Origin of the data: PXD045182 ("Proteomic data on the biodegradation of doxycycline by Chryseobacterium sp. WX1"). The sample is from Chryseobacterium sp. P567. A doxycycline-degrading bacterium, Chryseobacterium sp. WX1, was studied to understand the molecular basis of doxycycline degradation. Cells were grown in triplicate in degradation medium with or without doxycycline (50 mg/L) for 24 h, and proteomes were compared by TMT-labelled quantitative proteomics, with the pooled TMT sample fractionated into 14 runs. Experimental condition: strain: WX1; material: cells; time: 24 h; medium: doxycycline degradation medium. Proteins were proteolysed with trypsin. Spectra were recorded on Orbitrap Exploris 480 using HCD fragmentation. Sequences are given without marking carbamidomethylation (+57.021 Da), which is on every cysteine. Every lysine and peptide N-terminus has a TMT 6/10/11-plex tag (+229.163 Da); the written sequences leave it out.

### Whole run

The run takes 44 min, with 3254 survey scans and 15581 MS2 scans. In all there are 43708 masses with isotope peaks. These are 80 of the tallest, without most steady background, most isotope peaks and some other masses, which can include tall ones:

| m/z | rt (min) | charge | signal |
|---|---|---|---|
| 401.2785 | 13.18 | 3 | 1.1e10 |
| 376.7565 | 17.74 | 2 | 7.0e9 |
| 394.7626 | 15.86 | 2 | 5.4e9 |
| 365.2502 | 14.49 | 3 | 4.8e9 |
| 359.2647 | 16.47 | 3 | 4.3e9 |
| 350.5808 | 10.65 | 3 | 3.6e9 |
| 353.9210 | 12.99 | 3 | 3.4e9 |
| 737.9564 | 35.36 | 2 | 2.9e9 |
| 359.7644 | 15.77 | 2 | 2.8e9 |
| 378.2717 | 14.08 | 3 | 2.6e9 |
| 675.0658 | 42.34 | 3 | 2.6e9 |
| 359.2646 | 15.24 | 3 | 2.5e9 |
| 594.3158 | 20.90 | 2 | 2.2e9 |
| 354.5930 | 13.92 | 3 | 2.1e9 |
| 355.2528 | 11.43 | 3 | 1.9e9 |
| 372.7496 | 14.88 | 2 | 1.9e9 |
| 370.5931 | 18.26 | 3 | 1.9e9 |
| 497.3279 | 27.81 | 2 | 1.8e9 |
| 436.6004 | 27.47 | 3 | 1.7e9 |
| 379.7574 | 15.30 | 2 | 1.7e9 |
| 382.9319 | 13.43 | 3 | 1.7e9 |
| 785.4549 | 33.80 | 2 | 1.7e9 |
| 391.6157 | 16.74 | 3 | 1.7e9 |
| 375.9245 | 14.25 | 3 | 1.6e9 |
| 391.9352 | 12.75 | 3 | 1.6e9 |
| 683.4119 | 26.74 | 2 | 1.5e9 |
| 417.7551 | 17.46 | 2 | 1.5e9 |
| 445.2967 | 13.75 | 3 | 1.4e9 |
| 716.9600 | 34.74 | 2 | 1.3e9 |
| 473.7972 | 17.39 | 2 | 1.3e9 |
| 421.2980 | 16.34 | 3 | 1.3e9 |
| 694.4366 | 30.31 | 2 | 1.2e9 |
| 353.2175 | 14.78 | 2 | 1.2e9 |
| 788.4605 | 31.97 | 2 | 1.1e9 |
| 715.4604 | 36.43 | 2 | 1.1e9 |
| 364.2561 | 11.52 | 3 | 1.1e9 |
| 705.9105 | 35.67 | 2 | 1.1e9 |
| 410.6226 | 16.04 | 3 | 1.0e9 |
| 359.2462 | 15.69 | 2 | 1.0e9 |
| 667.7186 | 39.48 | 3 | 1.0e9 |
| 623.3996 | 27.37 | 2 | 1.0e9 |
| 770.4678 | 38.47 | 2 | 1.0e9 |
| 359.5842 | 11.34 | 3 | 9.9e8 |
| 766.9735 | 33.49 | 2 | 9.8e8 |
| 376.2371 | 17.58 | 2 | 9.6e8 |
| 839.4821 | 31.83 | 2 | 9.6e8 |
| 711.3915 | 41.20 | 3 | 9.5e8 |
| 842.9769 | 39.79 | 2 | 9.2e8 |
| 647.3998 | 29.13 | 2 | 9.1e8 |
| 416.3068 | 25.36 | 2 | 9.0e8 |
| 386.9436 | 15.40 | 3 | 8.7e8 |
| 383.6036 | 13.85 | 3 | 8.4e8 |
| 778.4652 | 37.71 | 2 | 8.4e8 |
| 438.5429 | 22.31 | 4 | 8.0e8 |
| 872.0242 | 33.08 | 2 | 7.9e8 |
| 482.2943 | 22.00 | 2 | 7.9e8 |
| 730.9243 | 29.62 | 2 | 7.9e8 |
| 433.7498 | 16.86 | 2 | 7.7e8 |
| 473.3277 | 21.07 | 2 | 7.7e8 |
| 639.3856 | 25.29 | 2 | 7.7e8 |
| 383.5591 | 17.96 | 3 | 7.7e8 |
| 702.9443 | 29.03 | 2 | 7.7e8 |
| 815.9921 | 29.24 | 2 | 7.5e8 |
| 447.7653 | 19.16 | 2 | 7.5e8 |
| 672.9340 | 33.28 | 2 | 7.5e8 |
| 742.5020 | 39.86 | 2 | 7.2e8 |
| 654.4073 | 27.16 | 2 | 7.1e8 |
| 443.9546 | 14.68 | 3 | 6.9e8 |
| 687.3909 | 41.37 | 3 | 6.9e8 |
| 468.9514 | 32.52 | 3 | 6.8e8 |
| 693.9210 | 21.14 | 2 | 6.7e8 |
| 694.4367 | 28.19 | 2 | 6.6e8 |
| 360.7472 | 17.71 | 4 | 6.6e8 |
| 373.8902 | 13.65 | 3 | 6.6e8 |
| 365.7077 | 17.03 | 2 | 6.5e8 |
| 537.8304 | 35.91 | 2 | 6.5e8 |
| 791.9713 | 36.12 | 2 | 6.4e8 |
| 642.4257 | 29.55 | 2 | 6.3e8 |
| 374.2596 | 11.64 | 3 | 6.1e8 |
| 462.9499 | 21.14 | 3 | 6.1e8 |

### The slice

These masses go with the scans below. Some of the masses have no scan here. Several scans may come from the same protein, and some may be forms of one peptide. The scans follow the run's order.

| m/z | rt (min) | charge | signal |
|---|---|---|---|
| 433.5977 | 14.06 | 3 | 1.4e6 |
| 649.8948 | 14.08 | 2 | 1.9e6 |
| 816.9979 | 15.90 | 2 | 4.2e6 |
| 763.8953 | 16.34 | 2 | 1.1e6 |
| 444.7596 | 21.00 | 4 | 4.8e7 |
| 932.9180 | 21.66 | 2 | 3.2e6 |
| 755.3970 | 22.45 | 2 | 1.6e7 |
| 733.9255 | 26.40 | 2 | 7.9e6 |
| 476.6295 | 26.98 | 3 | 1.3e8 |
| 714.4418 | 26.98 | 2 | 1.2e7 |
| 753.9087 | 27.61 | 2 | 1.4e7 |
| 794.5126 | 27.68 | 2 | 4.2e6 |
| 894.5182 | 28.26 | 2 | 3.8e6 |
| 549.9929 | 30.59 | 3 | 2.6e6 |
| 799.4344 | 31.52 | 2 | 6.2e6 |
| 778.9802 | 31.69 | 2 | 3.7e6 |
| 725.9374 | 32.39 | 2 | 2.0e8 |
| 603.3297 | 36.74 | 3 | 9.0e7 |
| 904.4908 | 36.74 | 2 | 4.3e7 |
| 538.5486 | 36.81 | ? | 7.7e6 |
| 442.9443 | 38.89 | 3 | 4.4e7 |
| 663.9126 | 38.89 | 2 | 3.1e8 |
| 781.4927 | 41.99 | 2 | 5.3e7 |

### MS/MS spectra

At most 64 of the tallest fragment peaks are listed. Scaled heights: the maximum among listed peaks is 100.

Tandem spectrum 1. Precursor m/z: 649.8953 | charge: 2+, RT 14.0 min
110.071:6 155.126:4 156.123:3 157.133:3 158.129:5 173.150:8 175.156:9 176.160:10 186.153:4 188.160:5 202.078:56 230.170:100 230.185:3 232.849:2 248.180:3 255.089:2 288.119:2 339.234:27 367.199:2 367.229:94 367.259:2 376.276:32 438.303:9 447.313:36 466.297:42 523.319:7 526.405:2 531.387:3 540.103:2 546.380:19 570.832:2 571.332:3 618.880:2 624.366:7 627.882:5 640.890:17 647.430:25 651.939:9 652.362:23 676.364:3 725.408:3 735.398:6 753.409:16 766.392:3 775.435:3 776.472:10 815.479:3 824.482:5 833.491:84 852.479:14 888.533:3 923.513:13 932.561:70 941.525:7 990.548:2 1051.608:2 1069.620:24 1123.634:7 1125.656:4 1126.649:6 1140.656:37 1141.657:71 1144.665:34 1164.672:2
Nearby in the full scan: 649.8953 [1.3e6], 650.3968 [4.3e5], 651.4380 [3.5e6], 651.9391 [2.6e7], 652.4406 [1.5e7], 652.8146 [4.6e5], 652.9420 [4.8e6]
What each peak is: {"y1": 376.276, "y2": 447.313, "y3": 546.380, "y4": 647.430, "y5": 776.472, "y6": 833.491, "y7": 932.561, "b1": 367.229, "b2": 466.297, "b3": 523.319, "b4": 652.362, "b5": 753.409, "b6": 852.479, "b7": 923.513, "y6-H2O": 815.479, "b5-H2O": 735.398, "a1": 339.234, "a2": 438.303, "a4": 624.366, "a6": 824.482, "precursor-H2O++": 640.890, "internal-GET": 288.119, "imm(H)": 110.071, "whole tag": 230.170}
Possible sequences: {"HVGETVAK": 0.99}
From: DNA ligase (ligA, A0A411DR48, Chryseobacterium indologenes)

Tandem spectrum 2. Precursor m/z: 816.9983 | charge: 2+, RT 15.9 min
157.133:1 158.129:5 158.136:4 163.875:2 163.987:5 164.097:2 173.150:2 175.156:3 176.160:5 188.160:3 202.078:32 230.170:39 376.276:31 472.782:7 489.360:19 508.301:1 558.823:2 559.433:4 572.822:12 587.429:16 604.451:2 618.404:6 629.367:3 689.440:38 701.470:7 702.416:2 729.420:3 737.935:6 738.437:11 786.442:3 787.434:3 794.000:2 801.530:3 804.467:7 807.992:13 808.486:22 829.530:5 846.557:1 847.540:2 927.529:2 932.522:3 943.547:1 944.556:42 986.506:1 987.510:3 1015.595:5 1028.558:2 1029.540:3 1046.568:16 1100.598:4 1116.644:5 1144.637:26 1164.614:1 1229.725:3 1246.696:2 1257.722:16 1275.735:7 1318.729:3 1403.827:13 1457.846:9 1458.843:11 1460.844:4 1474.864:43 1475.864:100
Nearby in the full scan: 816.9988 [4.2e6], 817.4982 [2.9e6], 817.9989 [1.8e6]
What each peak is: {"y1": 376.276, "y2": 489.360, "y3": 618.404, "y4": 689.440, "y5": 804.467, "y6": 932.522, "y7": 1046.568, "b1": 587.429, "b2": 701.470, "b3": 829.530, "b4": 944.556, "b4++": 472.782, "b5": 1015.595, "b5++": 508.301, "b6": 1144.637, "b6++": 572.822, "b7": 1257.722, "b7++": 629.367, "y5-NH3": 787.434, "y7-H2O": 1028.558, "y7-NH3": 1029.540, "b4-NH3": 927.529, "a1": 559.433, "a3": 801.530, "a6": 1116.644, "a7": 1229.725, "precursor-H2O++": 807.992, "precursor-NH3++": 808.486, "whole tag": 230.170}
Possible sequences: {"KNQDAEIK": 0.99}
From: Probable ATP-binding protein YbiT (EU348_05600, A0A411DJZ8, Chryseobacterium indologenes)

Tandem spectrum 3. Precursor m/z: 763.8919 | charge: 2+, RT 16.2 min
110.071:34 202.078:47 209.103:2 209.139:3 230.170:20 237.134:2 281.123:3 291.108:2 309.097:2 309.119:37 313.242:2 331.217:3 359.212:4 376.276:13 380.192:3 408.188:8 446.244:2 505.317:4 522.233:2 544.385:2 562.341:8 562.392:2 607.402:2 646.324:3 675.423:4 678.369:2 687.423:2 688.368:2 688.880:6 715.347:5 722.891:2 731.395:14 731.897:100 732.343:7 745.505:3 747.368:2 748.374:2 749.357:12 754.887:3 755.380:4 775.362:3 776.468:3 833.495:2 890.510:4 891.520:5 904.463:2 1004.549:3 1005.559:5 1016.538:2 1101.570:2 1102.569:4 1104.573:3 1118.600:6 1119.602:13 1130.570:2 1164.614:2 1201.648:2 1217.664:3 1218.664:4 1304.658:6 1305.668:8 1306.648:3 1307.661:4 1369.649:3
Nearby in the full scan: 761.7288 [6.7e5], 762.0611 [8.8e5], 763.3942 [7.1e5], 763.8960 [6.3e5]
What each peak is: {"y1": 376.276, "y2": 505.317, "b1": 359.212, "b2": 446.244, "b4": 646.324, "b5": 775.362, "y4-CH4SO": 687.423, "y7-CH4SO": 1016.538, "a1": 331.217, "a5": 747.368, "precursor-CH4SO++": 731.395, "precursor-NH3++": 754.887, "whole tag": 230.170, "precursor-CH4SO++ iso1": 731.897, "a5 iso1": 748.374}
Possible sequences: {"ESAEEM[Oxidation]VEK via the M+1 peak": 0.55, "something else": 0.45}
From: DNA ligase (ligA, A0A411DR48, Chryseobacterium indologenes), if the peptide is right

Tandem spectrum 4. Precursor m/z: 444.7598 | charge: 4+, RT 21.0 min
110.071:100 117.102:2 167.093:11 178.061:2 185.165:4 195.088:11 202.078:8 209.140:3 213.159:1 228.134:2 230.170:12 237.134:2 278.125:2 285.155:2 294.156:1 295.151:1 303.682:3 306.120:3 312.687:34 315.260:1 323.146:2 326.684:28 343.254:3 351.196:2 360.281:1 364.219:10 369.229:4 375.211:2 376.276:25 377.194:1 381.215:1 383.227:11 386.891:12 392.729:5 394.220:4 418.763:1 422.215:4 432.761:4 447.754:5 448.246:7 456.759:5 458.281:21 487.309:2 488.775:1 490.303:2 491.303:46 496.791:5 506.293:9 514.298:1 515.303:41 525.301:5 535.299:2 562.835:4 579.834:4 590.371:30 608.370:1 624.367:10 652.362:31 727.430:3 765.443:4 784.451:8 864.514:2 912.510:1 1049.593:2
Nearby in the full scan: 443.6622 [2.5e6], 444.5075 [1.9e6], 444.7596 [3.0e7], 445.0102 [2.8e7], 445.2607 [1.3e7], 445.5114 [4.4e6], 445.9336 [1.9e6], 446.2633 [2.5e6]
What each peak is: {"y1": 376.276, "y2": 491.303, "y3": 590.371, "y4": 727.430, "y4++": 364.219, "y5": 784.451, "y5++": 392.729, "y6": 912.510, "y6++": 456.759, "y7++": 506.293, "y8++": 562.835, "b1": 343.254, "b2": 458.281, "b3": 515.303, "b4": 652.362, "b4++": 326.684, "b5": 765.443, "b5++": 383.227, "b6": 864.514, "b6++": 432.761, "b7++": 496.791, "b8": 1049.593, "b8++": 525.301, "y6-H2O++": 447.754, "y6-NH3++": 448.246, "a1": 315.260, "a3": 487.309, "a4": 624.367, "internal-GH-CO": 167.093, "internal-IV-CO": 185.165, "internal-GH": 195.088, "internal-HV-CO": 209.140, "internal-IV": 213.159, "internal-VQ": 228.134, "internal-HV": 237.134, "internal-VQG": 285.155, "internal-GHV": 294.156, "internal-QGH": 323.146, "internal-VQGH": 422.215, "imm(H)": 110.071, "whole tag": 230.170}
Possible sequences: {"LDGHIVQGHVDK": 0.99}
From: Riboflavin synthase (EU348_01790, A0A411DHX6, Chryseobacterium indologenes)

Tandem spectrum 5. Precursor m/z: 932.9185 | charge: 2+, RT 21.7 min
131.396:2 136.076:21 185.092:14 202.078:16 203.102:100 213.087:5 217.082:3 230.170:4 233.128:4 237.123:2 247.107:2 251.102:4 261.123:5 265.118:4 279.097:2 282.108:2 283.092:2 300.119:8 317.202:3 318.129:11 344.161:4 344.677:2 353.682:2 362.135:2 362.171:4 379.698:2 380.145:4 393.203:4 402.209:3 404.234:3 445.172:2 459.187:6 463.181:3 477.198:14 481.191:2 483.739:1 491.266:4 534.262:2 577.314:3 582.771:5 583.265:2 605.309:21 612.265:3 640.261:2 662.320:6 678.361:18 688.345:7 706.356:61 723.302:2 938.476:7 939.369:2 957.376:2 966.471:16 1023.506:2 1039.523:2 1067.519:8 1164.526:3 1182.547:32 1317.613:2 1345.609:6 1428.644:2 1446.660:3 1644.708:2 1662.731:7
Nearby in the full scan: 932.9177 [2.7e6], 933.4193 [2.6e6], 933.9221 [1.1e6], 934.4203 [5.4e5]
What each peak is: no ion series assigned
Possible sequences: unknown

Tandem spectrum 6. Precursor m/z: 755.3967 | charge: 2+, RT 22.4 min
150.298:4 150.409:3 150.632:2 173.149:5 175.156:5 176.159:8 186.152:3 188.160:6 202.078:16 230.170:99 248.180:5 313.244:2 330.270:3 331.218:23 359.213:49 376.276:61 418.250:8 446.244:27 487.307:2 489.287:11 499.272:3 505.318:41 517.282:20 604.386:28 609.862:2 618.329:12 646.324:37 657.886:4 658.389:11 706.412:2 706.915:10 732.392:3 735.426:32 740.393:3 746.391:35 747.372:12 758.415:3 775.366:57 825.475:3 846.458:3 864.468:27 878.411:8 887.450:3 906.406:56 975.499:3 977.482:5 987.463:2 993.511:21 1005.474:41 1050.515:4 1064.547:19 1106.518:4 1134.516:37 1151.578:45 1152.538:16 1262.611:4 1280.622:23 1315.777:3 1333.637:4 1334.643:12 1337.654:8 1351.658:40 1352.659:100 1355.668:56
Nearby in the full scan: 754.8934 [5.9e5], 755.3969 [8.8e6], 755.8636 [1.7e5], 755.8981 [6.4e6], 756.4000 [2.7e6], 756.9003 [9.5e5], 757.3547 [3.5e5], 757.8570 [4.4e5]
What each peak is: {"y1": 376.276, "y2": 505.318, "y3": 604.386, "y4": 735.426, "y5": 864.468, "y6": 993.511, "y7": 1064.547, "y8": 1151.578, "b1": 359.213, "b2": 446.244, "b3": 517.282, "b4": 646.324, "b5": 775.366, "b6": 906.406, "b7": 1005.474, "b8": 1134.516, "y2-H2O": 487.307, "y5-H2O": 846.458, "y6-H2O": 975.499, "b3-H2O": 499.272, "b7-H2O": 987.463, "a1": 331.218, "a2": 418.250, "a3": 489.287, "a4": 618.329, "a5": 747.372, "a6": 878.411, "a7": 977.482, "a8": 1106.518, "precursor-H2O++": 746.391, "whole tag": 230.170}
Possible sequences: {"ESAEEMVEK": 0.99}
From: DNA ligase (ligA, A0A411DR48, Chryseobacterium indologenes)

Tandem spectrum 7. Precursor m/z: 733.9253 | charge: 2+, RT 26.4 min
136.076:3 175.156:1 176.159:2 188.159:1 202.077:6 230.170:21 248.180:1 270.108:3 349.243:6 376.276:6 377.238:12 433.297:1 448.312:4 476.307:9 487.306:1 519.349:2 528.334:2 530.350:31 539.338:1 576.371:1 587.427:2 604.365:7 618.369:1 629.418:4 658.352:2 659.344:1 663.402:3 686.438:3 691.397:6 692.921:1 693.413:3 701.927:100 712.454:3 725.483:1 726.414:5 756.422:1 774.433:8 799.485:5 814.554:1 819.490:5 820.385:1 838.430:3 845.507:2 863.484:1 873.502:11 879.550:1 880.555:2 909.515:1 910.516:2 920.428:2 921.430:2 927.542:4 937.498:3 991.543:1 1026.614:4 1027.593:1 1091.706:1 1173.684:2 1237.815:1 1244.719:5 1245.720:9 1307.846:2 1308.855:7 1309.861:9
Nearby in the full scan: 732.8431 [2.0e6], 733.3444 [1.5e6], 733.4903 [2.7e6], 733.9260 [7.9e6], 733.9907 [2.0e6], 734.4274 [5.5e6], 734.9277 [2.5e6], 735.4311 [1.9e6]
What each peak is: {"y1": 376.276, "y2": 433.297, "y3": 530.350, "y4": 629.418, "y6": 863.484, "y7": 991.543, "b1": 377.238, "b2": 476.307, "b3": 604.365, "b4": 691.397, "b5": 838.430, "b6": 937.498, "y5-CH4SO": 712.454, "y6-CH4SO": 799.485, "y7-CH4SO": 927.542, "y8-CH4SO": 1026.614, "b5-CH4SO": 774.433, "b6-CH4SO": 873.502, "a1": 349.243, "a2": 448.312, "a3": 576.371, "a4": 663.402, "precursor-CH4SO++": 701.927, "whole tag": 230.170}
Possible sequences: {"FVQSM[Oxidation]VPGK": 0.99}
From: Probable ATP-binding protein YbiT (EU348_05600, A0A411DJZ8, Chryseobacterium indologenes)

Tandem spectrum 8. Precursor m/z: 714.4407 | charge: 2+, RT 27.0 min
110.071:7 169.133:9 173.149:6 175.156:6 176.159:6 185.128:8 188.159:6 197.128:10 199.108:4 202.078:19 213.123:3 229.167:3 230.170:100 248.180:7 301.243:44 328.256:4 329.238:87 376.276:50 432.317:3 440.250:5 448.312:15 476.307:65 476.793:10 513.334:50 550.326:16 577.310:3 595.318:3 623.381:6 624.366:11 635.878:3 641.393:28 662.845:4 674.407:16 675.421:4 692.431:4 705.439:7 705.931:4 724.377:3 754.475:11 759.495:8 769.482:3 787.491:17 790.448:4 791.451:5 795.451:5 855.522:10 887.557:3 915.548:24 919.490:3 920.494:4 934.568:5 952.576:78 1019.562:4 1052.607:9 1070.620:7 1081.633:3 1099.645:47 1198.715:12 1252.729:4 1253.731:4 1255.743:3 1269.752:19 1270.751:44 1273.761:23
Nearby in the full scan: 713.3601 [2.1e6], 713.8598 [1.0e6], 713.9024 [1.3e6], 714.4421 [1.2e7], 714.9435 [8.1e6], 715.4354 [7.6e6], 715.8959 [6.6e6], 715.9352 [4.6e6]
What each peak is: {"y1": 376.276, "y2": 513.334, "y3": 641.393, "y4": 754.475, "y5": 855.522, "y6": 952.576, "y6++": 476.793, "y7": 1099.645, "y7++": 550.326, "b1": 329.238, "b2": 476.307, "b4": 674.407, "b5": 787.491, "b6": 915.548, "b7": 1052.607, "y3-H2O": 623.381, "y3-NH3": 624.366, "y6-H2O": 934.568, "y7-H2O": 1081.633, "b5-H2O": 769.482, "a1": 301.243, "a2": 448.312, "a5": 759.495, "a6": 887.557, "precursor-H2O++": 705.439, "precursor-NH3++": 705.931, "internal-PT": 199.108, "internal-PTIQ": 440.250, "internal-PTIQH": 577.310, "imm(H)": 110.071, "whole tag": 230.170}
Possible sequences: {"VFPTIQHK": 0.99}
From: DNA ligase (ligA, A0A411DR48, Chryseobacterium indologenes)

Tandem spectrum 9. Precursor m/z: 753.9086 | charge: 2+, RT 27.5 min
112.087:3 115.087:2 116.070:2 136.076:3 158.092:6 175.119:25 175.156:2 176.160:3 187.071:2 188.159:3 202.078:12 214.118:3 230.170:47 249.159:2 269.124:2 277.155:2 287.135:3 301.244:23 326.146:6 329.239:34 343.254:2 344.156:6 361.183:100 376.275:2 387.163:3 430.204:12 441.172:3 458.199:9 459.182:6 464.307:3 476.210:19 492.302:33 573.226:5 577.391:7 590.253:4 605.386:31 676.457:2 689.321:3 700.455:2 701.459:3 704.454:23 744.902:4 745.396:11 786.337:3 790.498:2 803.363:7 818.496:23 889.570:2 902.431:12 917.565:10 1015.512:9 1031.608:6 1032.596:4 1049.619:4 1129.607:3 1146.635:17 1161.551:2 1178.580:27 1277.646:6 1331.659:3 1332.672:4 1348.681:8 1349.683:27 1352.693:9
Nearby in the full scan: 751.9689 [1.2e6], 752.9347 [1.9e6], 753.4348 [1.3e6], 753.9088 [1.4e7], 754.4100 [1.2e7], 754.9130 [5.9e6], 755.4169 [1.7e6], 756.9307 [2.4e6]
What each peak is: {"y1": 175.119, "y3": 361.183, "y4": 476.210, "y5": 590.253, "y6": 689.321, "y7": 803.363, "y8": 902.431, "y9": 1015.512, "y10": 1178.580, "b1": 329.239, "b2": 492.302, "b3": 605.386, "b4": 704.454, "b5": 818.496, "b6": 917.565, "b7": 1031.608, "b8": 1146.635, "y1-NH3": 158.092, "y2-NH3": 287.135, "y3-NH3": 344.156, "y4-H2O": 458.199, "y4-NH3": 459.182, "y5-NH3": 573.226, "y7-NH3": 786.337, "y10-NH3": 1161.551, "b8-NH3": 1129.607, "a1": 301.244, "a2": 464.307, "a3": 577.391, "a4": 676.457, "a5": 790.498, "a6": 889.570, "precursor-H2O++": 744.902, "precursor-NH3++": 745.396, "internal-GE": 187.071, "internal-VN": 214.118, "internal-YI-CO": 249.159, "internal-YI": 277.155, "imm(R-NH3)": 112.087, "imm(Y)": 136.076, "whole tag": 230.170}
Possible sequences: {"VYIVNVNN[Deamidated]GER": 0.99}
From: Aspartate 1-decarboxylase (panD, A0A1Z3W426, Chryseobacterium indologenes)

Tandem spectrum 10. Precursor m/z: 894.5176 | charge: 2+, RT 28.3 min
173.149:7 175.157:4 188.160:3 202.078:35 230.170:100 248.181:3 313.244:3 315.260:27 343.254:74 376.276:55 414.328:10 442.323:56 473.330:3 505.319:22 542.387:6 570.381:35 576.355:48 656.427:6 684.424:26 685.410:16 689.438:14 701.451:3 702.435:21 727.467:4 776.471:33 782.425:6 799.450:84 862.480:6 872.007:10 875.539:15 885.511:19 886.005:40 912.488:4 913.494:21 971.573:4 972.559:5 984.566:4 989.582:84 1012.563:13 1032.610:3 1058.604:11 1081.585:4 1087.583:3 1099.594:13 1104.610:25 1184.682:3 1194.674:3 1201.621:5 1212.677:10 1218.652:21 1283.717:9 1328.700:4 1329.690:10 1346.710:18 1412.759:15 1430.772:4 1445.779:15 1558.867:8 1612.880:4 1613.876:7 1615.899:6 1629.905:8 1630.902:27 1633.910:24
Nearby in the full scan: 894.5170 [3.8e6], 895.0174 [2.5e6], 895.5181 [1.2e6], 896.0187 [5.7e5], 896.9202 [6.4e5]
What each peak is: {"y1": 376.276, "y2": 505.319, "y3": 576.355, "y4": 689.438, "y5": 776.471, "y6": 875.539, "y7": 989.582, "y8": 1104.610, "y9": 1218.652, "y10": 1346.710, "y11": 1445.779, "b1": 343.254, "b2": 442.323, "b3": 570.381, "b4": 684.424, "b5": 799.450, "b6": 913.494, "b7": 1012.563, "b8": 1099.594, "b9": 1212.677, "b10": 1283.717, "b11": 1412.759, "y7-H2O": 971.573, "y7-NH3": 972.559, "y8-NH3": 1087.583, "y9-NH3": 1201.621, "y10-H2O": 1328.700, "y10-NH3": 1329.690, "b5-NH3": 782.425, "b8-H2O": 1081.585, "b9-H2O": 1194.674, "a1": 315.260, "a2": 414.328, "a3": 542.387, "a4": 656.427, "a7": 984.566, "a9": 1184.682, "precursor-H2O++": 885.511, "precursor-NH3++": 886.005, "whole tag": 230.170}
Possible sequences: {"LVQNN[Deamidated]NVSIAEK": 0.99}
From: Toxic anion resistance protein (EU348_14695, A0A411DU48, Chryseobacterium indologenes)

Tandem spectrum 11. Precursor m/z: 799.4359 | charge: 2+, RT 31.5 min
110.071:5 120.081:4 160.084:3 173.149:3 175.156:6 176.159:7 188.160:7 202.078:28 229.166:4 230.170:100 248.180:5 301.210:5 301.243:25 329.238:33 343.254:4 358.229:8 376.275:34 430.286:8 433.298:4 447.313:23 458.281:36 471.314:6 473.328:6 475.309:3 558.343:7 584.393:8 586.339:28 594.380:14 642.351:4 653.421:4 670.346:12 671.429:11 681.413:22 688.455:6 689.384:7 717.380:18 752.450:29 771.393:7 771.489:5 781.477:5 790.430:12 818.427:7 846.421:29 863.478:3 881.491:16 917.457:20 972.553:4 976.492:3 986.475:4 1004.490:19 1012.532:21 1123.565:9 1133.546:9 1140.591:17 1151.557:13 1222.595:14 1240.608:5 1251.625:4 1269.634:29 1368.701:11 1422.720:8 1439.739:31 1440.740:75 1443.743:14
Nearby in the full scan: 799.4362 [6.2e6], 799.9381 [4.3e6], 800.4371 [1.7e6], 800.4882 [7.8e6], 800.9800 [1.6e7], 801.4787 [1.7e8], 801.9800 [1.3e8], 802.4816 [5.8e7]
What each peak is: {"y1": 376.275, "y2": 447.313, "y3": 594.380, "y4": 681.413, "y5": 752.450, "y6": 881.491, "y7": 1012.532, "y8": 1140.591, "y9": 1269.634, "b1": 329.238, "b2": 458.281, "b3": 586.339, "b4": 717.380, "b5": 846.421, "b6": 917.457, "b7": 1004.490, "b8": 1151.557, "b9": 1222.595, "y6-H2O": 863.478, "y8-NH3": 1123.565, "y9-H2O": 1251.625, "b7-H2O": 986.475, "b8-H2O": 1133.546, "a1": 301.243, "a2": 430.286, "a3": 558.343, "a4": 689.384, "a5": 818.427, "a7": 976.492, "precursor-H2O++": 790.430, "imm(F)": 120.081, "whole tag": 230.170}
Possible sequences: {"VEQMEASFAK": 0.99}
From: Probable ATP-binding protein YbiT (EU348_05600, A0A411DJZ8, Chryseobacterium indologenes)

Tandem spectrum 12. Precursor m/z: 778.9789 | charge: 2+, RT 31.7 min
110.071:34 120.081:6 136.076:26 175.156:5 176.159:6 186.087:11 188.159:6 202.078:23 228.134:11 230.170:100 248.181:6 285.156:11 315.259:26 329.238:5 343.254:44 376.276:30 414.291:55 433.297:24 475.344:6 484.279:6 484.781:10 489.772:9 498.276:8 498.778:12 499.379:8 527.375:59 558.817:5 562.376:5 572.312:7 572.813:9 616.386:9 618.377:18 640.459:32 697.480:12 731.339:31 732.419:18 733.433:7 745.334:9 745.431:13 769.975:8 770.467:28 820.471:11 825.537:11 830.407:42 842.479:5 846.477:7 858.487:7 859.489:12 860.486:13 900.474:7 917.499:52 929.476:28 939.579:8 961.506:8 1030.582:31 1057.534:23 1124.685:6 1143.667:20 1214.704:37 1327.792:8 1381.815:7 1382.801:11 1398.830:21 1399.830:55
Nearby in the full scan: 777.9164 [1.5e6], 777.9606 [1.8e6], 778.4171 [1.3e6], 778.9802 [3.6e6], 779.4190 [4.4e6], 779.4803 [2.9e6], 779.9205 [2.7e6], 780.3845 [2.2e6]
What each peak is: {"y1": 376.276, "y2": 433.297, "y4": 618.377, "y5": 732.419, "y6": 860.486, "y7": 917.499, "y8": 1030.582, "y9": 1143.667, "y10": 1214.704, "b1": 343.254, "b2": 414.291, "b3": 527.375, "b4": 640.459, "b5": 697.480, "b6": 825.537, "b7": 939.579, "y7-NH3": 900.474, "a1": 315.259, "a3": 499.379, "precursor-H2O++": 769.975, "precursor-NH3++": 770.467, "internal-GQ": 186.087, "whole tag": 230.170}
Possible sequences: {"IALLGQNGQGK": 0.99}
From: Probable ATP-binding protein YbiT (EU348_05600, A0A411DJZ8, Chryseobacterium indologenes)

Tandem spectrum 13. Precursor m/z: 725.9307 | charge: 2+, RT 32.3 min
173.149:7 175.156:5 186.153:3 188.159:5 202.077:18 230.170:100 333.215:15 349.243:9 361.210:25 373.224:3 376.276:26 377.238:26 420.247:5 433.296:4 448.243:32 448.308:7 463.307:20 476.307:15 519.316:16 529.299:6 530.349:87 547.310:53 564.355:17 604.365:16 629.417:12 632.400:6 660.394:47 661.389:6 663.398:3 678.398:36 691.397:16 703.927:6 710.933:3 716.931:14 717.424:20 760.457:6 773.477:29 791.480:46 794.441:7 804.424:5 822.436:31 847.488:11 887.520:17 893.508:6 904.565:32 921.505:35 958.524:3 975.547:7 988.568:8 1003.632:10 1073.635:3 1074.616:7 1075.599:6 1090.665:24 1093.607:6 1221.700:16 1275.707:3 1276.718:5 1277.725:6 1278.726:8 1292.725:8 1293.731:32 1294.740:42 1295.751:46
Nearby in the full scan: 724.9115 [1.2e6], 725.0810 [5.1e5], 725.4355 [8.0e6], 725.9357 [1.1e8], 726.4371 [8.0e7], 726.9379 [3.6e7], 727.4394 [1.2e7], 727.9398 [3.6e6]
Against scan 7, the neutral mass is about 15.99 Da lighter. The peaks in common include scan 7's b1, b2, b3, b4, y1, y2, y3 and y4. Moved by the same mass: scan 7's b5 to 822.436, b6 to 921.505, y6 to 847.488, y7 to 975.547.
What each peak is: {"y1": 376.276, "y2": 433.296, "y3": 530.349, "y4": 629.417, "y5": 760.457, "y6": 847.488, "y7": 975.547, "y8": 1074.616, "b1": 377.238, "b2": 476.307, "b3": 604.365, "b4": 691.397, "b5": 822.436, "b6": 921.505, "y7-NH3": 958.524, "y8-NH3++": 529.299, "b5-H2O": 804.424, "a1": 349.243, "a2": 448.308, "a4": 663.398, "a5": 794.441, "a6": 893.508, "whole tag": 230.170}
Possible sequences: {"FVQSMVPGK": 0.99}
From: Probable ATP-binding protein YbiT (EU348_05600, A0A411DJZ8, Chryseobacterium indologenes)

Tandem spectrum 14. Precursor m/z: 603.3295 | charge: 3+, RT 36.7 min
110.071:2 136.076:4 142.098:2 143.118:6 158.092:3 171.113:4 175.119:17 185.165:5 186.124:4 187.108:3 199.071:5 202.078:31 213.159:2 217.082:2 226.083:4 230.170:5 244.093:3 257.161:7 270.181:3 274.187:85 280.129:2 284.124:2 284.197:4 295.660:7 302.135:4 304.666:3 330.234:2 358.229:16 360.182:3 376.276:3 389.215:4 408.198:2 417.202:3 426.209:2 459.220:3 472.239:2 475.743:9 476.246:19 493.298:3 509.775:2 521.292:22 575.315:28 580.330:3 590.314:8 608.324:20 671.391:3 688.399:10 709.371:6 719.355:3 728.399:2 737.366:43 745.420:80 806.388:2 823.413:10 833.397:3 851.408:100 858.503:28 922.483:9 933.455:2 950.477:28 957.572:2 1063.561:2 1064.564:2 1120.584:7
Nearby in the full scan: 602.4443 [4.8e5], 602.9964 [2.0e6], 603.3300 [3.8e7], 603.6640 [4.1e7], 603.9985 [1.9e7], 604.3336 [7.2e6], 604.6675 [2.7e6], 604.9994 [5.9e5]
What each peak is: {"y1": 175.119, "y2": 274.187, "y3": 389.215, "y4": 476.246, "y5": 575.315, "y6": 688.399, "y7": 745.420, "y8": 858.503, "y9": 957.572, "b1": 358.229, "b2": 521.292, "b3": 608.324, "b4": 737.366, "b5": 851.408, "b6": 950.477, "b7": 1063.561, "b8": 1120.584, "y1-NH3": 158.092, "y2-NH3": 257.161, "y4-NH3": 459.220, "y7-NH3": 728.399, "b3-H2O": 590.314, "b4-H2O": 719.355, "b5-H2O": 833.397, "b6-NH3": 933.455, "a1": 330.234, "a2": 493.298, "a3": 580.330, "a4": 709.371, "a5": 823.413, "a6": 922.483, "internal-LG-CO": 143.118, "internal-LG": 171.113, "internal-VL-CO": 185.165, "internal-VS": 187.108, "internal-SE-H2O": 199.071, "internal-VL": 213.159, "internal-SE": 217.082, "internal-EN-H2O": 226.083, "internal-EN": 244.093, "internal-VLG": 270.181, "internal-VSD-H2O": 284.124, "internal-LGI": 284.197, "internal-VSD": 302.135, "imm(Y)": 136.076, "whole tag": 230.170, "b7 iso1": 1064.564}
Possible sequences: {"QYSENVLGIVSDVR": 0.99}
From: SDR family oxidoreductase (EU348_02605, A0A411DIK6, Chryseobacterium indologenes)

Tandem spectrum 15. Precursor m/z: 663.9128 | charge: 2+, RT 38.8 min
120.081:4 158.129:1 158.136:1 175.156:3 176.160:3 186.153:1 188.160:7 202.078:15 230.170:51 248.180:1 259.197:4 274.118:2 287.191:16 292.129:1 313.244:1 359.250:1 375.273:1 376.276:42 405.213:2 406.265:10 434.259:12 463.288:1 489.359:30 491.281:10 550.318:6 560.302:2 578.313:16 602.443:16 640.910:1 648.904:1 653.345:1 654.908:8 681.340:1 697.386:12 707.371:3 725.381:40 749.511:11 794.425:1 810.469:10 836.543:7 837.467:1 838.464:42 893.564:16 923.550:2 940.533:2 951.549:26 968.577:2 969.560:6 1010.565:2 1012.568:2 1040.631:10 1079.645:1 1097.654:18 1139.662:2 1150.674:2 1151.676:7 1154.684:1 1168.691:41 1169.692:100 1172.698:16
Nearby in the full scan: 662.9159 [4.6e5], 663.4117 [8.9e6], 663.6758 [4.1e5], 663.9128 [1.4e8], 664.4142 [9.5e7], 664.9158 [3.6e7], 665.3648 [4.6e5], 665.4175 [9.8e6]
What each peak is: {"y1": 376.276, "y2": 489.359, "y3": 602.443, "y4": 749.511, "y5": 836.543, "y6": 893.564, "y7": 1040.631, "b1": 287.191, "b2": 434.259, "b3": 491.281, "b4": 578.313, "b5": 725.381, "b6": 838.464, "b7": 951.549, "y1-NH3": 359.250, "b4-H2O": 560.302, "b5-H2O": 707.371, "a1": 259.197, "a2": 406.265, "a3": 463.288, "a4": 550.318, "a5": 697.386, "a6": 810.469, "a7": 923.550, "precursor-H2O++": 654.908, "internal-FGS-H2O": 274.118, "internal-FGS": 292.129, "internal-GSFI": 405.213, "imm(F)": 120.081, "whole tag": 230.170}
Possible sequences: {"GFGSFIIK": 0.99}
From: DNA-binding protein (AOB46_16145, A0A0N0ZTD9, Chryseobacterium indologenes)

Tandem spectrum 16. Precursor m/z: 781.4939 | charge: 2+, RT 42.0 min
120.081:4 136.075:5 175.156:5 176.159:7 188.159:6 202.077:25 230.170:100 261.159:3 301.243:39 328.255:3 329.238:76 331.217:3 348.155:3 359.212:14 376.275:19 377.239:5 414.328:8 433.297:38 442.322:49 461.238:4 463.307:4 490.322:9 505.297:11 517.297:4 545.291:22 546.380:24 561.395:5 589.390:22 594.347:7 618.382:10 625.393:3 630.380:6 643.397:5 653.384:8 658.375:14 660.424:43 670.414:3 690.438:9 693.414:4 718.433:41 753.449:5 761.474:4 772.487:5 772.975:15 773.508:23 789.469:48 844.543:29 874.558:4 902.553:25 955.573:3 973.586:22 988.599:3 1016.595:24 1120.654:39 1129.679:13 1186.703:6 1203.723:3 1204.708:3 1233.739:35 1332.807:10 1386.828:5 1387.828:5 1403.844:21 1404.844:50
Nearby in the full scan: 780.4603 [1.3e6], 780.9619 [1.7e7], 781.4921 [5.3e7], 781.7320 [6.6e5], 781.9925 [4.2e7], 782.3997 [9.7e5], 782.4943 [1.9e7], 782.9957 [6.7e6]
What each peak is: {"y1": 376.275, "y2": 433.297, "y3": 546.380, "y4": 660.424, "y5": 773.508, "y6": 844.543, "y7": 973.586, "y8": 1120.654, "y9": 1233.739, "b1": 329.238, "b2": 442.322, "b3": 589.390, "b4": 718.433, "b5": 789.469, "b6": 902.553, "b7": 1016.595, "b8": 1129.679, "b9": 1186.703, "y4-NH3": 643.397, "y7-H2O": 955.573, "a1": 301.243, "a2": 414.328, "a3": 561.395, "a4": 690.438, "a5": 761.474, "a6": 874.558, "a7": 988.599, "precursor-H2O++": 772.487, "precursor-NH3++": 772.975, "internal-IF": 261.159, "internal-FEA": 348.155, "internal-IFEA": 461.238, "imm(F)": 120.081, "whole tag": 230.170}
Possible sequences: {"VIFEAINLGK": 0.90}
From: Probable ATP-binding protein YbiT (EU348_05600, A0A411DJZ8, Chryseobacterium indologenes)

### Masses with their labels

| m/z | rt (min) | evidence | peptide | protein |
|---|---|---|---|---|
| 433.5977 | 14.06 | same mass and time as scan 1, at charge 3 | HVGETVAK | ligA |
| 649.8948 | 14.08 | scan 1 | HVGETVAK | ligA |
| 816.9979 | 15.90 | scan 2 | KNQDAEIK | Probable ATP-binding protein YbiT (A0A411DJZ8) |
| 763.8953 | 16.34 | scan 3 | ESAEEM[Oxidation]VEK via the M+1 peak (uncertain) | ligA, if the peptide is right |
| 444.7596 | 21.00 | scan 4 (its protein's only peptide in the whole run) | LDGHIVQGHVDK | Riboflavin synthase (A0A411DHX6) (rests on one peptide) |
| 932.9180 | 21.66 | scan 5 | no label | - |
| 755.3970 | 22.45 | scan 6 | ESAEEMVEK | ligA |
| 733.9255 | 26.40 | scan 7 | FVQSM[Oxidation]VPGK | Probable ATP-binding protein YbiT (A0A411DJZ8) |
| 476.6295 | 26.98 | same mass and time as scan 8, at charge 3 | VFPTIQHK | ligA |
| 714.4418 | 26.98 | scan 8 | VFPTIQHK | ligA |
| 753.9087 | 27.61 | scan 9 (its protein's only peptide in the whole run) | VYIVNVNN[Deamidated]GER | panD (rests on one peptide) |
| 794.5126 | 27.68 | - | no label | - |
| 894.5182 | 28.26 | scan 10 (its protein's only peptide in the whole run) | LVQNN[Deamidated]NVSIAEK | Toxic anion resistance protein (A0A411DU48) (rests on one peptide) |
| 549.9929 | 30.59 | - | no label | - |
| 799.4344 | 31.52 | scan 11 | VEQMEASFAK | Probable ATP-binding protein YbiT (A0A411DJZ8) |
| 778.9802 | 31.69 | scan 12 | IALLGQNGQGK | Probable ATP-binding protein YbiT (A0A411DJZ8) |
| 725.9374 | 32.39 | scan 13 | FVQSMVPGK | Probable ATP-binding protein YbiT (A0A411DJZ8) |
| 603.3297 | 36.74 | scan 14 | QYSENVLGIVSDVR | SDR family oxidoreductase (A0A411DIK6) |
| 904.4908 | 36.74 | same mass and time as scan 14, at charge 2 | QYSENVLGIVSDVR | SDR family oxidoreductase (A0A411DIK6) |
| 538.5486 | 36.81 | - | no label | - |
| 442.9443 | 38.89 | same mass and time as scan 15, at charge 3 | GFGSFIIK | DNA-binding protein (A0A0N0ZTD9) |
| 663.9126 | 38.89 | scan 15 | GFGSFIIK | DNA-binding protein (A0A0N0ZTD9) |
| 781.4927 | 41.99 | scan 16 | VIFEAINLGK | Probable ATP-binding protein YbiT (A0A411DJZ8) |

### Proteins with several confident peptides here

- Scans 1, 6 and 8: 3 peptides of DNA ligase (ligA, A0A411DR48, Chryseobacterium indologenes). These scans cover residues 70-77, 515-522 and 610-618 of its 668 residues. Scan 3 may belong here too.
- Scans 2, 7, 11, 12, 13 and 16: 5 peptides of Probable ATP-binding protein YbiT (EU348_05600, A0A411DJZ8, Chryseobacterium indologenes). These scans cover residues 264-271, 317-335, 356-366 and 600-609 of its 642 residues.